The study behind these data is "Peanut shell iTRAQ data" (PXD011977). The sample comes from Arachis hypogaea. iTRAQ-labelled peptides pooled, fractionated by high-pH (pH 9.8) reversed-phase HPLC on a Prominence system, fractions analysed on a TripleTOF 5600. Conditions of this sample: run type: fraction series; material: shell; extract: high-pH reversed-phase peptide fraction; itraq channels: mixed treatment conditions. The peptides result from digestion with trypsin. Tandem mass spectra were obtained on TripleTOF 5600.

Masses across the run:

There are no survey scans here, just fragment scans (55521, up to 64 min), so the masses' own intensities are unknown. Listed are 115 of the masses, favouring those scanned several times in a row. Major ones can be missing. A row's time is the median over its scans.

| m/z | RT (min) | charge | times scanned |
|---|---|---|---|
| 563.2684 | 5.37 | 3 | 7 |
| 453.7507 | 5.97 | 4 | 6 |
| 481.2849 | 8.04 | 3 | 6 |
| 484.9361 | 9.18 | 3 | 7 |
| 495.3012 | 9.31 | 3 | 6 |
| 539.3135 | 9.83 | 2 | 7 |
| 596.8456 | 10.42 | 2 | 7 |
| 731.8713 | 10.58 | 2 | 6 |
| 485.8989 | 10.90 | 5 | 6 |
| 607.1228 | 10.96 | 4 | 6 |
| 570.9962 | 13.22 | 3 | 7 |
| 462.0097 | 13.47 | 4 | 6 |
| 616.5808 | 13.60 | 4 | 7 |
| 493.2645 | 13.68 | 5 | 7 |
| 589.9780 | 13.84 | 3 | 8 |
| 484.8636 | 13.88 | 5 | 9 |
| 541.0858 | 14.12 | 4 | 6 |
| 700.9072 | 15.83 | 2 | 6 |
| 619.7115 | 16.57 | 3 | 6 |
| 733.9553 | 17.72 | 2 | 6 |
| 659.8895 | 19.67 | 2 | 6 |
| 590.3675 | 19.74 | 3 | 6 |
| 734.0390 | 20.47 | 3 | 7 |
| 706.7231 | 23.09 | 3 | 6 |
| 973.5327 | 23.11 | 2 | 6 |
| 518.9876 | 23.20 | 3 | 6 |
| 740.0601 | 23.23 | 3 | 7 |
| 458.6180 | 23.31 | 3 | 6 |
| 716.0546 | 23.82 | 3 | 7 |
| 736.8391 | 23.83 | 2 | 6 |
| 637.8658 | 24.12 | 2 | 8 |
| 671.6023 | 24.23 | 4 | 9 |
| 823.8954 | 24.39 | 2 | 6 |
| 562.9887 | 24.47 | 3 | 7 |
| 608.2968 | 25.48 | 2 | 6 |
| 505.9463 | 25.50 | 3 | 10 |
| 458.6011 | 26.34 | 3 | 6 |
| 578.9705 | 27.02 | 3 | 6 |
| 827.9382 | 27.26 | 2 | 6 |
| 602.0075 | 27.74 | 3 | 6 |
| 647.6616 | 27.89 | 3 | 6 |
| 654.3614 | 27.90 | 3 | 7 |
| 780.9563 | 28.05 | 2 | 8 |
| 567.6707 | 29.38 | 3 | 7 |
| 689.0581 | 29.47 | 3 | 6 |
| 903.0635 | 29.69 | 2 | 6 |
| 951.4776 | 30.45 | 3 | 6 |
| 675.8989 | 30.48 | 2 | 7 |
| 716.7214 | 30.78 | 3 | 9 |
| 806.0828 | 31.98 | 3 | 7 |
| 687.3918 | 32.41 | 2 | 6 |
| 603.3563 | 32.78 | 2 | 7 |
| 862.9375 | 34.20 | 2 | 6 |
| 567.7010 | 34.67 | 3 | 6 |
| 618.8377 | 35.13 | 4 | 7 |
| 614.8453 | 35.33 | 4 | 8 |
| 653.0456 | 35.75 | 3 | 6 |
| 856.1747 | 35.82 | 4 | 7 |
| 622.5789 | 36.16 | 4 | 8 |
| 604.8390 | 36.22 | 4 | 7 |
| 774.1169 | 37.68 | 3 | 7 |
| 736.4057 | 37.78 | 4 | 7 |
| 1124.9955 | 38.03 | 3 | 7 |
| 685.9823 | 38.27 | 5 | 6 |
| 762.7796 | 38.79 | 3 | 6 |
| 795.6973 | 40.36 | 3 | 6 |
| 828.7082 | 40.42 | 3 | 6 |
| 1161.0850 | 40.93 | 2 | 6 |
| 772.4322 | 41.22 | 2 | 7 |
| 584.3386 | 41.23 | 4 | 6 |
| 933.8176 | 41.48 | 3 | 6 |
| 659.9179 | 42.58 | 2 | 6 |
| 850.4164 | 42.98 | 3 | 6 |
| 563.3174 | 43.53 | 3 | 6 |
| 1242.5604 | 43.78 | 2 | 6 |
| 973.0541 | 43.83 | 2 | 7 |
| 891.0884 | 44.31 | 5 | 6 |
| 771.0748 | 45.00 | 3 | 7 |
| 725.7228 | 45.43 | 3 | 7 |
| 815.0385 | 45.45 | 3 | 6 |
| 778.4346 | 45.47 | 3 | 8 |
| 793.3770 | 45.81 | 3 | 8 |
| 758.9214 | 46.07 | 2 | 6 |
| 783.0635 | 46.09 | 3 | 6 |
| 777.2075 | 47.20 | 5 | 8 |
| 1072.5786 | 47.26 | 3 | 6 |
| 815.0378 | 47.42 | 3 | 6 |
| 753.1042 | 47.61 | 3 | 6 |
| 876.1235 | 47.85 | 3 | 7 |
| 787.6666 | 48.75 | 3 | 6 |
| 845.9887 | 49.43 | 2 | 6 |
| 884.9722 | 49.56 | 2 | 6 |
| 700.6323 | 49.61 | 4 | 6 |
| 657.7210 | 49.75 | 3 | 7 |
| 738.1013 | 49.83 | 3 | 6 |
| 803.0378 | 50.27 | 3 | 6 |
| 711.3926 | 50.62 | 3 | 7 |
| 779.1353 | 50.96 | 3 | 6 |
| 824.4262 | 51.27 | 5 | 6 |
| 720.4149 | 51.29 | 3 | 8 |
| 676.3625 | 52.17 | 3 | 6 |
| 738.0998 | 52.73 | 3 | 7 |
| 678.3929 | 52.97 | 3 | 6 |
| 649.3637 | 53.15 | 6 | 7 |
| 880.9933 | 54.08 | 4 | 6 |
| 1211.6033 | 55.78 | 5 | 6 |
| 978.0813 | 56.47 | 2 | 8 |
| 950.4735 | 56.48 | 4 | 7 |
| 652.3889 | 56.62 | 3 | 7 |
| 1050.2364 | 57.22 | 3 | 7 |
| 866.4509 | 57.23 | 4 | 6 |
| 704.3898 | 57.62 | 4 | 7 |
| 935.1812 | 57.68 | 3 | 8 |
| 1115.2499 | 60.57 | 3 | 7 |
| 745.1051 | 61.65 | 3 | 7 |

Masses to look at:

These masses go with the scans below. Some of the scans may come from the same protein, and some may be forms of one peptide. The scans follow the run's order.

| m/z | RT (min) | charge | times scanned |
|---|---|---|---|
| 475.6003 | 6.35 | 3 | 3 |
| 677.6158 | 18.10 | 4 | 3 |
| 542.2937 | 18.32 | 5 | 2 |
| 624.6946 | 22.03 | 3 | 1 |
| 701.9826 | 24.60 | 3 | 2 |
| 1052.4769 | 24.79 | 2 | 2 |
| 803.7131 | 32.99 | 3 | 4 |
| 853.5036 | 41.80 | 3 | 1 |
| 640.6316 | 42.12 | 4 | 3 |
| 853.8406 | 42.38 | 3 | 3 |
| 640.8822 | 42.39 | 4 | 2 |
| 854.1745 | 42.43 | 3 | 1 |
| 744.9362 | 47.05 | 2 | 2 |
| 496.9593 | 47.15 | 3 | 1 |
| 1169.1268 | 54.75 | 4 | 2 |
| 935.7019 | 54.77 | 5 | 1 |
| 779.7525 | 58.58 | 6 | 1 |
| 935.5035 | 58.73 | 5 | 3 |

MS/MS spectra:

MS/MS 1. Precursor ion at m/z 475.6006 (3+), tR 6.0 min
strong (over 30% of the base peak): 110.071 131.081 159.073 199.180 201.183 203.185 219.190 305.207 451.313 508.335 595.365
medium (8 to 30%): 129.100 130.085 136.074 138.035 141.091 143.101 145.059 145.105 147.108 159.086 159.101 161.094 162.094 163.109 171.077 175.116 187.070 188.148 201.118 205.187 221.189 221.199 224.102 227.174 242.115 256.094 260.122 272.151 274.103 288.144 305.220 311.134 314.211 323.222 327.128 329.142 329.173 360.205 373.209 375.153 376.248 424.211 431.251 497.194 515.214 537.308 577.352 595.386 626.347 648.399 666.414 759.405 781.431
Peptide matches:
  LISATSADASGK(itraq8) - 99%
Source protein: Lipoxygenase (Ahy_B09g095845, A0A444XH89)
Identified fragments: 199.180: a2 | 227.174: b2 | 256.094: internal-SAD-18 | 260.122: internal-SAT | 274.103: internal-SAD | 314.211: b3 | 373.209: internal-ISAT | 451.313: y1 | 508.335: y2 | 577.352: y3-18 | 595.365: y3 | 626.347: b7-18 | 648.399: y4-18 | 666.414: y4 | 781.431: y5

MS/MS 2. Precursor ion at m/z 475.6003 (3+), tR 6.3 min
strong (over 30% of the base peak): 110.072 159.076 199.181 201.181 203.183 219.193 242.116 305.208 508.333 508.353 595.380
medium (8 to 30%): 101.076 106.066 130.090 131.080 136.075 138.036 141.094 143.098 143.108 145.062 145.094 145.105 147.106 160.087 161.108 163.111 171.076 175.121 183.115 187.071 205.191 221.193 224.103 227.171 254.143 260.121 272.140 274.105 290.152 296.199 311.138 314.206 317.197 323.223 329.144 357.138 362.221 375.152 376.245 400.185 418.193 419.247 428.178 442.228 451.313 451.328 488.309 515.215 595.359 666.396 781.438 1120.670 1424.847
The same precursor as scan 1 and at about the same time. The peaks in common include that scan's b2, b3, y1, y2, y3 and y5.
Peptide matches:
  LISATSADASGK(itraq8) - 99%
Source protein: Lipoxygenase (Ahy_B09g095845, A0A444XH89)
Identified fragments: 199.181: a2 | 227.171: b2 | 260.121: internal-SAT | 296.199: b3-18 | 305.208: whole tag | 314.206: b3 | 451.313: y1 | 508.333: y2 | 595.380: y3 | 666.396: y4 | 781.438: y5

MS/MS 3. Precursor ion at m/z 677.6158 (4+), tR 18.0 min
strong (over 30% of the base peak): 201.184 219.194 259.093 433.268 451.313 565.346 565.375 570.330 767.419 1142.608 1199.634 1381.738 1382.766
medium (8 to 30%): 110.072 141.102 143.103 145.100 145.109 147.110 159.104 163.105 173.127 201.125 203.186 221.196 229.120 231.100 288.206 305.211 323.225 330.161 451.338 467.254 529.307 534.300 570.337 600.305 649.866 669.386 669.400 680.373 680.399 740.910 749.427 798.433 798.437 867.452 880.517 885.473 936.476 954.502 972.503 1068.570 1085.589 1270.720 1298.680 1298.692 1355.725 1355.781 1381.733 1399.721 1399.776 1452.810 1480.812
Peptide matches:
  (itraq8)-QHVESSLGGVTVEQ(deam)AISNN(deam)K(itraq8) - 60%
  (itraq8)-QHVESSLGGVTVEQAISN(deam)NK(itraq8) with an M+1 precursor - 25%
  (itraq8)-QHVESSLGGVTVEQ(deam)AISN(deam)NK(itraq8) - 15%
Source protein: a variant or close relative of Lipoxygenase (Ahy_B09g095845, A0A444XH89)
Identified fragments (best match): 110.072: immonium H | 173.127: internal-SL-28 | 201.125: internal-SL | 229.120: internal-VE | 259.093: internal-EQ(deam) | 305.211: whole tag | 433.268: b1 | 451.313: y1 | 534.300: b7-18^2 | 570.330: b2 | 649.866: b10^2 | 669.400: b3 | 680.399: y3 | 740.910: b12-18^2 | 767.419: y4 | 798.437: b4 | 867.452: b5-18 | 880.517: y5 | 885.473: b5 | 954.502: b6-18 | 972.503: b6 | 1068.570: b7-17 | 1085.589: b7 | 1142.608: b8 | 1199.634: b9 | 1298.692: b10 | 1381.738: b11-18 | 1399.721: b11 | 1480.812: b12-18

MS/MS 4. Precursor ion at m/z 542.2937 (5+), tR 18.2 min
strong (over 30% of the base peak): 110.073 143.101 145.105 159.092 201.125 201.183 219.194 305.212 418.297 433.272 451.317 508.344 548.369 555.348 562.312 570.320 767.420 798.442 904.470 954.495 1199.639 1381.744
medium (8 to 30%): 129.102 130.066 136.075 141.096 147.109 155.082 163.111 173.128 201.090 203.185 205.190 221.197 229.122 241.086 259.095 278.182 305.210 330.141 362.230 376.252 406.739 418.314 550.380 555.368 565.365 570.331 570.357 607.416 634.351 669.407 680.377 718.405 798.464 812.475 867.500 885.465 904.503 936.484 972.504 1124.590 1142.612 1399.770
Peptide matches:
  (itraq8)-QHVESSLGGVTVEQ(deam)AISN(deam)NK(itraq8) - 45%
  (itraq8)-QHVESSLGGVTVEQAISN(deam)NK(itraq8) with an M+1 precursor - 45%
  (itraq8)-QHVESSLGGVTVEQ(deam)AISNN(deam)K(itraq8) - 5%
Source protein: a variant or close relative of Lipoxygenase (Ahy_B09g095845, A0A444XH89)
Identified fragments (best match): 110.073: immonium H | 305.212: whole tag | 433.272: b1 | 451.317: y1 | 565.365: y2 | 570.331: b2 | 669.407: b3 | 680.377: y3 | 767.420: y4 | 798.442: b4 | 885.465: b5 | 954.495: b6-18 | 972.504: b6 | 1124.590: b8-18 | 1142.612: b8 | 1199.639: b9 | 1381.744: b11-18 | 1399.770: b11

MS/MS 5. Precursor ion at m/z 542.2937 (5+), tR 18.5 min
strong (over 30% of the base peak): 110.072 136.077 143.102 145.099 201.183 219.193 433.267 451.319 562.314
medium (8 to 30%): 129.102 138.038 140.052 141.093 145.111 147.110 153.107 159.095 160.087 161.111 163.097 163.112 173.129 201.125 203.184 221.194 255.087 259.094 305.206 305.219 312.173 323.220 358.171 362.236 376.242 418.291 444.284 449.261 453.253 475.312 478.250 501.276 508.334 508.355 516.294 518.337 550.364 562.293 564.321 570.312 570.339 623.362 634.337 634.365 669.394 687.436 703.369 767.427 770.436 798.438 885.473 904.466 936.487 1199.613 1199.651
Peptide matches:
  (itraq8)-QHVESSLGGVTVEQAISNN(deam)K(itraq8) with an M+1 precursor - 30%
  (itraq8)-QHVESSLGGVTVEQ(deam)AISNN(deam)K(itraq8) - 30%
  (itraq8)-QHVESSLGGVTVEQ(deam)AISN(deam)NK(itraq8) - 5%
Source protein: a variant or close relative of Lipoxygenase (Ahy_B09g095845, A0A444XH89), if the peptide is right
Identified fragments (best match): 110.072: immonium H | 433.267: b1 | 451.319: y1 | 478.250: b6-17^2 | 570.339: b2 | 669.394: b3 | 767.427: y4 | 798.438: b4 | 885.473: b5 | 1199.651: b9

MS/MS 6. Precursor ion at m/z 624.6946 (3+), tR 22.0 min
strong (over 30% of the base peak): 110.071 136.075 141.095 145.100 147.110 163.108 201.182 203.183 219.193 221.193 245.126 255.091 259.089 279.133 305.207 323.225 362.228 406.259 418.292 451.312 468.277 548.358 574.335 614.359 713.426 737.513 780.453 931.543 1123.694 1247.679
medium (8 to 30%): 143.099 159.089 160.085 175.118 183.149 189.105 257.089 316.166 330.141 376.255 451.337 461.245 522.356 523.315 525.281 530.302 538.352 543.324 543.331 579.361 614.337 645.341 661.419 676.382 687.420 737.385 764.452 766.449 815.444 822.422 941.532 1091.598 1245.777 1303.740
Peptide matches:
  (itraq8)-THAVVEPFIIATNR - 99%
Source protein: a variant or close relative of Lipoxygenase (Ahy_B09g095845, A0A444XH89)
Identified fragments: 110.071: immonium H | 175.118: y1 | 406.259: b1 | 461.245: y4 | 543.324: b2 | 574.335: y5 | 614.359: b3 | 687.420: y6 | 713.426: b4 | 931.543: y8 | 941.532: b6

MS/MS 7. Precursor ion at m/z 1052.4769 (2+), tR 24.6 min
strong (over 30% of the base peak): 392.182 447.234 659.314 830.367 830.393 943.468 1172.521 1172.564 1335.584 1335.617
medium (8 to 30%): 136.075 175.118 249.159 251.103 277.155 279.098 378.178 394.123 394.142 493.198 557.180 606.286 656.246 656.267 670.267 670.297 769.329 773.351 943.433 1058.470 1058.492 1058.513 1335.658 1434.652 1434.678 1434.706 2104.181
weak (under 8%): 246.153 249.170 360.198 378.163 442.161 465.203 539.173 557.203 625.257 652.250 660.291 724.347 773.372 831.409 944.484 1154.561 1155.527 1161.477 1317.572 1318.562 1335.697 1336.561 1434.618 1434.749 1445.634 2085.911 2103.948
Peptide matches:
  IYDYDVYNDLGNPDSNAR - 99%
Source protein: Lipoxygenase (Ahy_B09g095845, A0A444XH89)
Identified fragments: 136.075: immonium Y | 175.118: y1 | 246.153: y2 | 249.159: a2 | 251.103: internal-YD-28 | 277.155: b2 | 279.098: internal-YD | 360.198: y3 | 378.163: internal-YDV | 392.182: b3 | 394.123: internal-DYD | 442.161: internal-YDY | 447.234: y4 | 652.250: b5-18 | 659.314: y6 | 670.267: b5 | 769.329: b6 | 773.351: y7 | 830.367: y8 | 943.468: y9 | 1058.492: y10 | 1161.477: b9 | 1172.521: y11 | 1317.572: y12-18 | 1318.562: y12-17 | 1335.584: y12 | 1434.652: y13 | 1445.634: b12

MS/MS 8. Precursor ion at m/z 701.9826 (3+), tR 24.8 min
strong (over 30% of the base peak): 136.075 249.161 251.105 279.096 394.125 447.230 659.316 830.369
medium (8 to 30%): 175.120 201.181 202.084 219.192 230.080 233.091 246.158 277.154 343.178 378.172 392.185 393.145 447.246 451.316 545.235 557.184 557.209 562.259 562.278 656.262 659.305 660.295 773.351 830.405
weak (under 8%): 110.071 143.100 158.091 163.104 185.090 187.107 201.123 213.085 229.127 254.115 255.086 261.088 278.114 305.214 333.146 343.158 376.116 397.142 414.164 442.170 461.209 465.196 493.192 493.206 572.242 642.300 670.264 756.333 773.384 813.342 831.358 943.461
The same neutral mass as scan 7, in a different charge state and at about the same time. The peaks in common include that scan's b5, y1, y2, y4, y6, y7, y8 and y9.
Peptide matches:
  IYDYDVYNDLGNPDSNAR - 99%
Source protein: Lipoxygenase (Ahy_B09g095845, A0A444XH89)
Identified fragments: 136.075: immonium Y | 158.091: y1-17 | 175.120: y1 | 202.084: internal-SN | 229.127: y2-17 | 230.080: internal-ND | 246.158: y2 | 249.161: a2 | 251.105: internal-YD-28 | 277.154: b2 | 278.114: internal-YN | 279.096: internal-YD | 343.178: y3-17 | 378.172: y7-18^2 | 392.185: b3 | 393.145: internal-YND | 394.125: internal-DYD | 414.164: internal-NPDS | 447.230: y4 | 493.192: internal-DYDV | 545.235: y5-17 | 562.259: y5 | 659.305: y12-18^2 | 659.316: y6 | 670.264: b5 | 756.333: y7-17 | 773.351: y7 | 813.342: y8-17 | 830.369: y8 | 943.461: y9

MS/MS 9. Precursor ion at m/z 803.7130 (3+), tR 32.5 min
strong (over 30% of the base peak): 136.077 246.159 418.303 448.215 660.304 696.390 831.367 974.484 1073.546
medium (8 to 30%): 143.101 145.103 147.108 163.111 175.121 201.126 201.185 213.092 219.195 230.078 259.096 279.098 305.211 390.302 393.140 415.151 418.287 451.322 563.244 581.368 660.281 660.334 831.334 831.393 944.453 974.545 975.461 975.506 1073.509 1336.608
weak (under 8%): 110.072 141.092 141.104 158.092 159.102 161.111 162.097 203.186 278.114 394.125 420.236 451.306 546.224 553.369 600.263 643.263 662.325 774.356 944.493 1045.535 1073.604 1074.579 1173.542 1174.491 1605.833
Peptide matches:
  (itraq8)-IYDYDVYNDLGNPDSN(deam)AR - 98%
Source protein: Lipoxygenase (Ahy_B09g095845, A0A444XH89)
Identified fragments: 136.077: immonium Y | 158.092: y1-17 | 175.121: y1 | 230.078: internal-ND | 246.159: y2 | 278.114: internal-YN | 279.098: internal-YD | 390.302: a1 | 394.125: internal-DYD | 415.151: internal-PDSN(deam) | 418.303: b1 | 448.215: y4 | 546.224: y5-17 | 553.369: a2 | 563.244: y5 | 581.368: b2 | 643.263: y6-17 | 660.281: y12-17^2 | 660.304: y6 | 696.390: b3 | 774.356: y7 | 831.367: y8 | 944.453: y9 | 974.484: b5 | 1073.546: b6 | 1173.542: y11 | 1336.608: y12

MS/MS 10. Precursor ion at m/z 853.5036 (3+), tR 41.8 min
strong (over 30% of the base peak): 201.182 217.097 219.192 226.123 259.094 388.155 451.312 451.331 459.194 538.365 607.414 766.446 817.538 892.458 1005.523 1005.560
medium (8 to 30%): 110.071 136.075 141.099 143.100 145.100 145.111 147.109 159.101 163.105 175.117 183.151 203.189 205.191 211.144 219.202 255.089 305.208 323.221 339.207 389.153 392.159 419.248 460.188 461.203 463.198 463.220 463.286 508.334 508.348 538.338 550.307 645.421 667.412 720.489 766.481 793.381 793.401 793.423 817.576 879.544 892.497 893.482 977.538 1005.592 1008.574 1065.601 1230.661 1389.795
Peptide matches:
  (itraq8)-SASQNVIPQLQSALPLVGK(itraq8) - 90%
Source protein: a variant or close relative of Lipoxygenase (Ahy_B09g095845, A0A444XH89)
Identified fragments: 305.208: whole tag | 451.312: y1 | 463.286: b2 | 508.334: y2 | 550.307: b3 | 607.414: y3 | 720.489: y4 | 817.538: y5

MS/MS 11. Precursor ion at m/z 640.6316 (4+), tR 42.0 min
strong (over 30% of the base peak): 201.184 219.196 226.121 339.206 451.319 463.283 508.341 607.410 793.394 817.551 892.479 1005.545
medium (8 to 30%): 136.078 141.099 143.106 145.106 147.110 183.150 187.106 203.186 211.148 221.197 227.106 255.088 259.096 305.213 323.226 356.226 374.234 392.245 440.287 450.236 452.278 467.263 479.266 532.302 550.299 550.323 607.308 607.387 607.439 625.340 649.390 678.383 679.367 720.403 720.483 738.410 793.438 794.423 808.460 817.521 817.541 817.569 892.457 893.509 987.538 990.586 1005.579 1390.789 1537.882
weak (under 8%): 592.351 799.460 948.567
Against scan 10, the neutral mass is about 1.01 Da heavier. Recurring here: that scan's b2, y1, y2, y3, y4 and y5.
Peptide matches:
  (itraq8)-SASQN(deam)VIPQLQSALPLVGK(itraq8) - 85%
  (itraq8)-SASQ(deam)NVIPQLQSALPLVGK(itraq8) - 10%
The site of the modification is ambiguous.
Source protein: a variant or close relative of Lipoxygenase (Ahy_B09g095845, A0A444XH89)
Identified fragments (best match): 305.213: whole tag | 392.245: b1 | 451.319: y1 | 463.283: b2 | 467.263: internal-PQLQ | 508.341: y2 | 532.302: b3-18 | 550.323: b3 | 607.410: y3 | 678.383: b4 | 720.483: y4 | 793.394: b5 | 817.541: y5 | 892.457: b6 | 987.538: b7-18 | 1005.545: b7 | 1005.579: y16^2

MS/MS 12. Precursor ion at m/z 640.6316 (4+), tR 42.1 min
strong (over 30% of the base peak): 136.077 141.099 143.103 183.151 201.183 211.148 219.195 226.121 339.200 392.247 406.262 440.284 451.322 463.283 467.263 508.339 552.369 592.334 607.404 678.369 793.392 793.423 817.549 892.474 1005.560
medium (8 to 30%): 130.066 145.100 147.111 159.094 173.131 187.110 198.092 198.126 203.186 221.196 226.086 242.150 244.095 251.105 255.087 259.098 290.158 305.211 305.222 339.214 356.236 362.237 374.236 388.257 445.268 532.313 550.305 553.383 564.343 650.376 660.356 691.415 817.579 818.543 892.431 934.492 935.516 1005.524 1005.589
The same precursor as scan 11 and at about the same time. The peaks in common include that scan's b5, b6, b7, y1, y2, y3, y5 and y16^2.
Peptide matches:
  (itraq8)-SASQN(deam)VIPQLQSALPLVGK(itraq8) - 98%
Source protein: a variant or close relative of Lipoxygenase (Ahy_B09g095845, A0A444XH89)
Identified fragments: 305.211: whole tag | 339.200: internal-IPQ | 392.247: b1 | 445.268: b2-18 | 451.322: y1 | 463.283: b2 | 467.263: internal-PQLQ | 508.339: y2 | 532.313: b3-18 | 550.305: b3 | 607.404: y3 | 650.376: a4 | 660.356: b4-18 | 678.369: b4 | 793.392: b5 | 817.549: y5 | 892.474: b6 | 1005.560: b7 | 1005.589: y16^2

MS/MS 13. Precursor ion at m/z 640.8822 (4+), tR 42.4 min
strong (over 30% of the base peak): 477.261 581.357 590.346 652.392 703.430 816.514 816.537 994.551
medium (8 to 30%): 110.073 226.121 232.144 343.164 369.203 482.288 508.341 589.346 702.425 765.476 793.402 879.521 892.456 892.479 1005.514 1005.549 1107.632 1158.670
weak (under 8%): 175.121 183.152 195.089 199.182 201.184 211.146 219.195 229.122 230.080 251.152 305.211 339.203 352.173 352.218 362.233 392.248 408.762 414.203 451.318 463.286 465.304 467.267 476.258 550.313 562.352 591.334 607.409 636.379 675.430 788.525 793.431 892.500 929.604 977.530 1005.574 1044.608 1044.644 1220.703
Peptide matches:
  (itraq8)-SASQN(deam)VIPQLQSALPLVGK(itraq8) with an M+1 precursor - 70%
Source protein: a variant or close relative of Lipoxygenase (Ahy_B09g095845, A0A444XH89), if the peptide is right
Identified fragments: 305.211: whole tag | 392.248: b1 | 451.318: y1 | 463.286: b2 | 508.341: y2 | 550.313: b3 | 607.409: y3 | 636.379: precursor-17^4 | 793.402: b5 | 892.456: b6 | 1005.549: b7

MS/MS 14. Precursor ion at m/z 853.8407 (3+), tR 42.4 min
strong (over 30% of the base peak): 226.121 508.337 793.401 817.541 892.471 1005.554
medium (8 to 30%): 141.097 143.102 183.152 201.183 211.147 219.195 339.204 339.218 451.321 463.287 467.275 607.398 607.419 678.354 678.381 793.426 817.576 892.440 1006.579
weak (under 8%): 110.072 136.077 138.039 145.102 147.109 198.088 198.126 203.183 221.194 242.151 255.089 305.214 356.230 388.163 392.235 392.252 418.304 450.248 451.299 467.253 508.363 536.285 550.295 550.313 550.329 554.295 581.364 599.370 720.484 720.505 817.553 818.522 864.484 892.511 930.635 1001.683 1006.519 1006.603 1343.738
Same neutral mass as scan 11, in a different charge state and at about the same time. The peaks in common include scan 11's b5, b6, b7, y1, y2, y3, y4 and y5.
Peptide matches:
  (itraq8)-SASQN(deam)VIPQLQSALPLVGK(itraq8) - 98%
Source protein: a variant or close relative of Lipoxygenase (Ahy_B09g095845, A0A444XH89)
Identified fragments: 198.126: internal-PQ-28 | 226.121: internal-PQ | 242.151: internal-QL | 305.214: whole tag | 339.204: internal-IPQ | 392.252: b1 | 451.321: y1 | 463.287: b2 | 508.337: y2 | 550.313: b3 | 554.295: internal-PQLQS | 607.398: y3 | 678.381: b4 | 720.484: y4 | 793.401: b5 | 817.541: y5 | 892.471: b6 | 930.635: y6 | 1001.683: y7 | 1005.554: b7 | 1343.738: b10

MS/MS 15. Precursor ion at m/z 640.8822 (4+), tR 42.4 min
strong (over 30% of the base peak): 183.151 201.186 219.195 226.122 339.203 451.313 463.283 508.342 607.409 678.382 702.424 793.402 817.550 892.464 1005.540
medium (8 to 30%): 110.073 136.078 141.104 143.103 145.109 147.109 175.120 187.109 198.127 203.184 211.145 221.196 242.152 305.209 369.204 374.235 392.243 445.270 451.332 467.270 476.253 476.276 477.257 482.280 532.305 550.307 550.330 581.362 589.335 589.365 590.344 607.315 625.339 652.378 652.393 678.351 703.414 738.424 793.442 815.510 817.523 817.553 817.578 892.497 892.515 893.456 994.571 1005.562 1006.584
Peptide matches:
  (itraq8)-SASQN(deam)VIPQLQSALPLVGK(itraq8) with an M+1 precursor - 85%
Source protein: a variant or close relative of Lipoxygenase (Ahy_B09g095845, A0A444XH89)
Identified fragments: 339.203: internal-IPQ | 392.243: b1 | 445.270: b2-18 | 451.313: y1 | 463.283: b2 | 508.342: y2 | 532.305: b3-18 | 550.307: b3 | 607.409: y3 | 678.382: b4 | 793.402: b5 | 817.550: y5 | 892.464: b6 | 1005.562: b7

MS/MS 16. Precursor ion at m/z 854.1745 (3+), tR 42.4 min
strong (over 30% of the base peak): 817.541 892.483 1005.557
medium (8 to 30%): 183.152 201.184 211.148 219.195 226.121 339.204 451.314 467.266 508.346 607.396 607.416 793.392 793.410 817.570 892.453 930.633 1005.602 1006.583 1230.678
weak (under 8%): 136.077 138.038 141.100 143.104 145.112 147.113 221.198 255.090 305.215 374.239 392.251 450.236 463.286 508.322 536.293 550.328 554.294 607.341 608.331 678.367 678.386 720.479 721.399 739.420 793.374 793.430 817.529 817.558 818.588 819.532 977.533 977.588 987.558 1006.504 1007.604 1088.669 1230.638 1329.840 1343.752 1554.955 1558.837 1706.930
Peptide matches:
  (itraq8)-SASQN(deam)VIPQLQSALPLVGK(itraq8) with an M+1 precursor - 90%
Source protein: a variant or close relative of Lipoxygenase (Ahy_B09g095845, A0A444XH89)
Identified fragments: 226.121: internal-PQ | 305.215: whole tag | 339.204: internal-IPQ | 392.251: b1 | 451.314: y1 | 463.286: b2 | 508.346: y2 | 554.294: internal-PQLQS | 607.416: y3 | 678.367: b4 | 720.479: y4 | 793.392: b5 | 817.541: y5 | 892.453: b6 | 930.633: y6 | 987.558: b7-18 | 1005.557: b7 | 1005.602: y16^2 | 1230.678: b9 | 1329.840: y10 | 1343.752: b10 | 1554.955: y12 | 1558.837: b12

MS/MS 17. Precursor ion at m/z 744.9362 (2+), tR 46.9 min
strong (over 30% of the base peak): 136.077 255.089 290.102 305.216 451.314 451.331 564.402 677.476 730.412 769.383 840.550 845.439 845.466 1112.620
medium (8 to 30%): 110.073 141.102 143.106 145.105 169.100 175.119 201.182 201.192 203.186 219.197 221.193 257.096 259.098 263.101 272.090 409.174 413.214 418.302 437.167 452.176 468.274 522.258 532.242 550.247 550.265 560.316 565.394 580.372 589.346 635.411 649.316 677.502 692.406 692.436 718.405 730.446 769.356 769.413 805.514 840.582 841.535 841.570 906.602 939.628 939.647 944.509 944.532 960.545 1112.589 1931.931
Peptide matches:
  SSDFLVYILK(itraq8) - 99%
Source protein: Lipoxygenase (Ahy_B09g095845, A0A444XH89)
Identified fragments: 136.077: immonium Y | 272.090: b3-18 | 290.102: b3 | 409.174: a4 | 437.167: b4 | 451.314: y1 | 522.258: a5 | 532.242: b5-18 | 550.247: b5 | 564.402: y2 | 649.316: b6 | 677.476: y3 | 692.406: y9-18^2 | 840.550: y4 | 939.628: y5

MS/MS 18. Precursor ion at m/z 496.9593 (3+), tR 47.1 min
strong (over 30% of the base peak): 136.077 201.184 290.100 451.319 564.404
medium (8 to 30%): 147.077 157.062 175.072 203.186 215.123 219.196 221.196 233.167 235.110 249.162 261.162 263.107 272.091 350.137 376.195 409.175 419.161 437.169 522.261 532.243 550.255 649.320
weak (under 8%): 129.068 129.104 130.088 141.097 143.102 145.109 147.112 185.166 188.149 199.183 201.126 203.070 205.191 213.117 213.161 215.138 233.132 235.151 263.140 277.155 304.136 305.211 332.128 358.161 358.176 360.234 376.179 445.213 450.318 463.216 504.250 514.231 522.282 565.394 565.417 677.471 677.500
The same neutral mass as scan 17, in a different charge state and at about the same time. Recurring here: scan 17's b3, b4, b5, b6, y1 and y2.
Peptide matches:
  SSDFLVYILK(itraq8) - 99%
Source protein: Lipoxygenase (Ahy_B09g095845, A0A444XH89)
Identified fragments: 136.077: immonium Y | 147.077: a2 | 157.062: b2-18 | 175.072: b2 | 185.166: internal-LV-28 | 213.161: internal-LV | 233.167: internal-FL-28 | 249.162: internal-YI-28 | 261.162: internal-FL | 263.140: internal-VY | 272.091: b3-18 | 277.155: internal-YI | 290.100: b3 | 305.211: whole tag | 332.128: internal-SDF-18 | 350.137: internal-SDF | 409.175: a4 | 419.161: b4-18 | 437.169: b4 | 451.319: y1 | 522.261: a5 | 532.243: b5-18 | 550.255: b5 | 564.404: y2 | 649.320: b6

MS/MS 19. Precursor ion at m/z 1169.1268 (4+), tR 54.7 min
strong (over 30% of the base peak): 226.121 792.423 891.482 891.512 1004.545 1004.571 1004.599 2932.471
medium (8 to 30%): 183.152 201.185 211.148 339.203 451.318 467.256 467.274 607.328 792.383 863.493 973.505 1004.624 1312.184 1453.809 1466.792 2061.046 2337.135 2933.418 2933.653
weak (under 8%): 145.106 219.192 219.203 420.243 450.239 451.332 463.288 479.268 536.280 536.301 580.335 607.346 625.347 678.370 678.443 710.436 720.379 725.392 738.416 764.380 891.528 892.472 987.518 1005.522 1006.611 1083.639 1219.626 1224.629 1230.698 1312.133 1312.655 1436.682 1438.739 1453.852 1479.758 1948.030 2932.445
Peptide matches:
  (itraq8)-SASQNVIPQLQSALPLVGQTEFN(deam)TFEDVRDLYEGGIK(itraq8) - 60%
  (itraq8)-SASQNVIPQLQSALPLVGQTEFNTFEDVRDLYEGGIK(itraq8) with an M+1 precursor - 20%
A deamidated peptide is hard to tell from a heavier isotope of the unmodified one.
Source protein: Lipoxygenase (Ahy_B09g095845, A0A444XH89), if the peptide is right
Identified fragments (best match): 339.203: internal-IPQ | 451.318: y1 | 463.288: b2 | 678.370: b4 | 678.443: y4 | 792.423: b5 | 863.493: a6 | 891.482: b6 | 973.505: y14^2 | 1004.571: b7 | 1083.639: y7 | 1219.626: y18^2 | 1312.133: y20^2 | 1453.809: b11-17 | 1453.852: y10 | 2061.046: y15 | 2337.135: y17 | 2932.471: y23

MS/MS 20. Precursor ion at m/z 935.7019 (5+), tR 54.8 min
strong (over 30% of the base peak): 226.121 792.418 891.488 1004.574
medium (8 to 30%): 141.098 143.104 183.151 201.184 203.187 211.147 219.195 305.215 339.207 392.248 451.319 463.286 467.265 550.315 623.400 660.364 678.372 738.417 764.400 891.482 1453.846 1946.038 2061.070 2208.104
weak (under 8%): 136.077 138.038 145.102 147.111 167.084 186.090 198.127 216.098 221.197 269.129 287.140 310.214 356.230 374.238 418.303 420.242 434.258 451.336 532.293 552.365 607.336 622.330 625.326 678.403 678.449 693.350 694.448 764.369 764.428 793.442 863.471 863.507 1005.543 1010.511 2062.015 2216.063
Peptide matches:
  (itraq8)-SASQNVIPQLQSALPLVGQTEFN(deam)TFEDVRDLYEGGIK(itraq8) with an M+1 precursor - 75%
  (itraq8)-SASQNVIPQ(deam)LQSALPLVGQTEFNTFEDVRDLYEGGIK(itraq8) with an M+1 precursor - 5%
Source protein: Lipoxygenase (Ahy_B09g095845, A0A444XH89), if the peptide is right
Identified fragments (best match): 136.077: immonium Y | 305.215: whole tag | 310.214: internal-VIP | 339.207: internal-IPQ | 392.248: b1 | 451.319: y1 | 463.286: b2 | 467.265: internal-PQLQ | 532.293: b3-18 | 550.315: b3 | 660.364: b4-18 | 678.372: b4 | 678.449: y4 | 764.428: a5 | 792.418: b5 | 891.482: b6 | 1004.574: b7 | 1453.846: y10 | 1946.038: y14 | 2061.070: y15 | 2208.104: y16

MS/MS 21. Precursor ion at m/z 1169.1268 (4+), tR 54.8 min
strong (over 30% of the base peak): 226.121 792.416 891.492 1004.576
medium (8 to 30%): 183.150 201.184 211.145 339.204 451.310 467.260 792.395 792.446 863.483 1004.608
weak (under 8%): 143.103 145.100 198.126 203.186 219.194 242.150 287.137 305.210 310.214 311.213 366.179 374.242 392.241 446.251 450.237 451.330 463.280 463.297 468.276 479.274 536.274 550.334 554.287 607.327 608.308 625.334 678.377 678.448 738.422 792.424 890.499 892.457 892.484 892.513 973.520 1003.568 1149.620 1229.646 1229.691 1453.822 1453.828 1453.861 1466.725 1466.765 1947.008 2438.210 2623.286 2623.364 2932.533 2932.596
Peptide matches:
  (itraq8)-SASQNVIPQLQSALPLVGQTEFN(deam)TFEDVRDLYEGGIK(itraq8) - 75%
Source protein: Lipoxygenase (Ahy_B09g095845, A0A444XH89), if the peptide is right
Identified fragments: 183.150: internal-IP-28 | 198.126: internal-PQ-28 | 211.145: internal-IP | 226.121: internal-PQ | 242.150: internal-QL | 287.137: internal-ASQ | 310.214: internal-VIP | 311.213: y3^2 | 339.204: internal-IPQ | 392.241: b1 | 451.310: y1 | 463.280: b2 | 467.260: internal-PQLQ | 625.334: internal-PQLQSA | 678.377: b4 | 678.448: y4 | 792.416: b5 | 891.492: b6 | 973.520: y14^2 | 1004.576: b7 | 1229.691: b9 | 1453.822: b11-17 | 1453.828: y10 | 1466.765: y23^2 | 2438.210: y18 | 2623.286: y20 | 2932.533: y23

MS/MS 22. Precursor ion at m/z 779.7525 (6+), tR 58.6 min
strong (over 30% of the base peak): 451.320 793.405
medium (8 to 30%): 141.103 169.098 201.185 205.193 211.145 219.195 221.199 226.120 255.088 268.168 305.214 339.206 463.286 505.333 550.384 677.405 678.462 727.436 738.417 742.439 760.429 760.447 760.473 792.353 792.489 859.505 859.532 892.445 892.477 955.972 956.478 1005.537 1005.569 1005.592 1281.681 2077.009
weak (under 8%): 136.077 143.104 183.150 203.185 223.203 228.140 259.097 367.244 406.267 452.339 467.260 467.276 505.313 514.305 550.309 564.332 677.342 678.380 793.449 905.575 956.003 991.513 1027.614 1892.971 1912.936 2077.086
Peptide matches:
  (itraq8)-SASQN(deam)VIPQLQSALPLVGQTEFNTFEDVRDLYEGGIK(itraq8) - 60%
Source protein: Lipoxygenase (Ahy_B09g095845, A0A444XH89), if the peptide is right
Identified fragments: 136.077: immonium Y | 305.214: whole tag | 339.206: internal-IPQ | 451.320: y1 | 463.286: b2 | 550.309: b3 | 678.380: b4 | 678.462: y4 | 727.436: y10^2 | 793.405: b5 | 892.477: b6 | 1005.569: b7

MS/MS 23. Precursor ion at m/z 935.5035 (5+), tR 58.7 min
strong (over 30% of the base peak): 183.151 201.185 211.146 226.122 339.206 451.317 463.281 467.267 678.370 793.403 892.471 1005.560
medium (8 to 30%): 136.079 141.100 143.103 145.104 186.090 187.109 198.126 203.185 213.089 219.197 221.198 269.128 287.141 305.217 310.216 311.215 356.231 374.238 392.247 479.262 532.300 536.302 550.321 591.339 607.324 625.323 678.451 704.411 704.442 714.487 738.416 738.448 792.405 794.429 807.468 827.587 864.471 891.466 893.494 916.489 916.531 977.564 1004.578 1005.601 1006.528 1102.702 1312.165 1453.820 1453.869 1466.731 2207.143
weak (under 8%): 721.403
Peptide matches:
  (itraq8)-SASQN(deam)VIPQLQSALPLVGQTEFNTFEDVRDLYEGGIK(itraq8) - 90%
Source protein: Lipoxygenase (Ahy_B09g095845, A0A444XH89)
Identified fragments: 136.079: immonium Y | 310.216: internal-VIP | 311.215: y3^2 | 339.206: internal-IPQ | 392.247: b1 | 451.317: y1 | 463.281: b2 | 532.300: b3-18 | 550.321: b3 | 678.370: b4 | 678.451: y4 | 793.403: b5 | 864.471: a6 | 892.471: b6 | 977.564: a7 | 1005.560: b7 | 1453.820: y10 | 2207.143: y16

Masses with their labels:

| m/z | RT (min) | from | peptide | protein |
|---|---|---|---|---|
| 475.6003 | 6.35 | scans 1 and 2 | LISATSADASGK(itraq8) | Lipoxygenase (A0A444XH89) |
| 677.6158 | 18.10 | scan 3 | (itraq8)-QHVESSLGGVTVEQ(deam)AISNN(deam)K(itraq8) (modification uncertain) | a variant or close relative of Lipoxygenase (A0A444XH89) |
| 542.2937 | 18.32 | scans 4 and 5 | (itraq8)-QHVESSLGGVTVEQ(deam)AISN(deam)NK(itraq8) (modification uncertain) | a variant or close relative of Lipoxygenase (A0A444XH89) |
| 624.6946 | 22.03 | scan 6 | (itraq8)-THAVVEPFIIATNR | a variant or close relative of Lipoxygenase (A0A444XH89) |
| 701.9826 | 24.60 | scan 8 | IYDYDVYNDLGNPDSNAR | Lipoxygenase (A0A444XH89) |
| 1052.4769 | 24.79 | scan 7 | IYDYDVYNDLGNPDSNAR | Lipoxygenase (A0A444XH89) |
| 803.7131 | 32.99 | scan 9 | (itraq8)-IYDYDVYNDLGNPDSN(deam)AR | Lipoxygenase (A0A444XH89) |
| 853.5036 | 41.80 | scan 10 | (itraq8)-SASQNVIPQLQSALPLVGK(itraq8) | a variant or close relative of Lipoxygenase (A0A444XH89) |
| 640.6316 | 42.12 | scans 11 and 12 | (itraq8)-SASQN(deam)VIPQLQSALPLVGK(itraq8) | a variant or close relative of Lipoxygenase (A0A444XH89) |
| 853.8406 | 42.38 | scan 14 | (itraq8)-SASQN(deam)VIPQLQSALPLVGK(itraq8) | a variant or close relative of Lipoxygenase (A0A444XH89) |
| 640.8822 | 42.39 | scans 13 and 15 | (itraq8)-SASQN(deam)VIPQLQSALPLVGK(itraq8) with an M+1 precursor | a variant or close relative of Lipoxygenase (A0A444XH89) |
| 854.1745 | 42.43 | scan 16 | (itraq8)-SASQN(deam)VIPQLQSALPLVGK(itraq8) with an M+1 precursor | a variant or close relative of Lipoxygenase (A0A444XH89) |
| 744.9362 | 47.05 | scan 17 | SSDFLVYILK(itraq8) | Lipoxygenase (A0A444XH89) |
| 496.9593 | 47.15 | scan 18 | SSDFLVYILK(itraq8) | Lipoxygenase (A0A444XH89) |
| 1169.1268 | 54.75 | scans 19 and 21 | (itraq8)-SASQNVIPQLQSALPLVGQTEFN(deam)TFEDVRDLYEGGIK(itraq8) (uncertain) | Lipoxygenase (A0A444XH89), if the peptide is right |
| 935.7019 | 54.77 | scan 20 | (itraq8)-SASQNVIPQLQSALPLVGQTEFN(deam)TFEDVRDLYEGGIK(itraq8) with an M+1 precursor (uncertain) | Lipoxygenase (A0A444XH89), if the peptide is right |
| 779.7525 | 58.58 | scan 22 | (itraq8)-SASQN(deam)VIPQLQSALPLVGQTEFNTFEDVRDLYEGGIK(itraq8) (uncertain) | Lipoxygenase (A0A444XH89), if the peptide is right |
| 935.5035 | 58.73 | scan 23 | (itraq8)-SASQN(deam)VIPQLQSALPLVGQTEFNTFEDVRDLYEGGIK(itraq8) | Lipoxygenase (A0A444XH89) |

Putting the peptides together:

- Scans 1, 2, 3, 4, 6, 7, 8, 9, 10, 11, 12, 14, 15, 16, 17, 18 and 23: 7 peptides of Lipoxygenase (Ahy_B09g095845, A0A444XH89) or of its close relatives. Scans 5, 13, 19, 20, 21 and 22 may belong here too.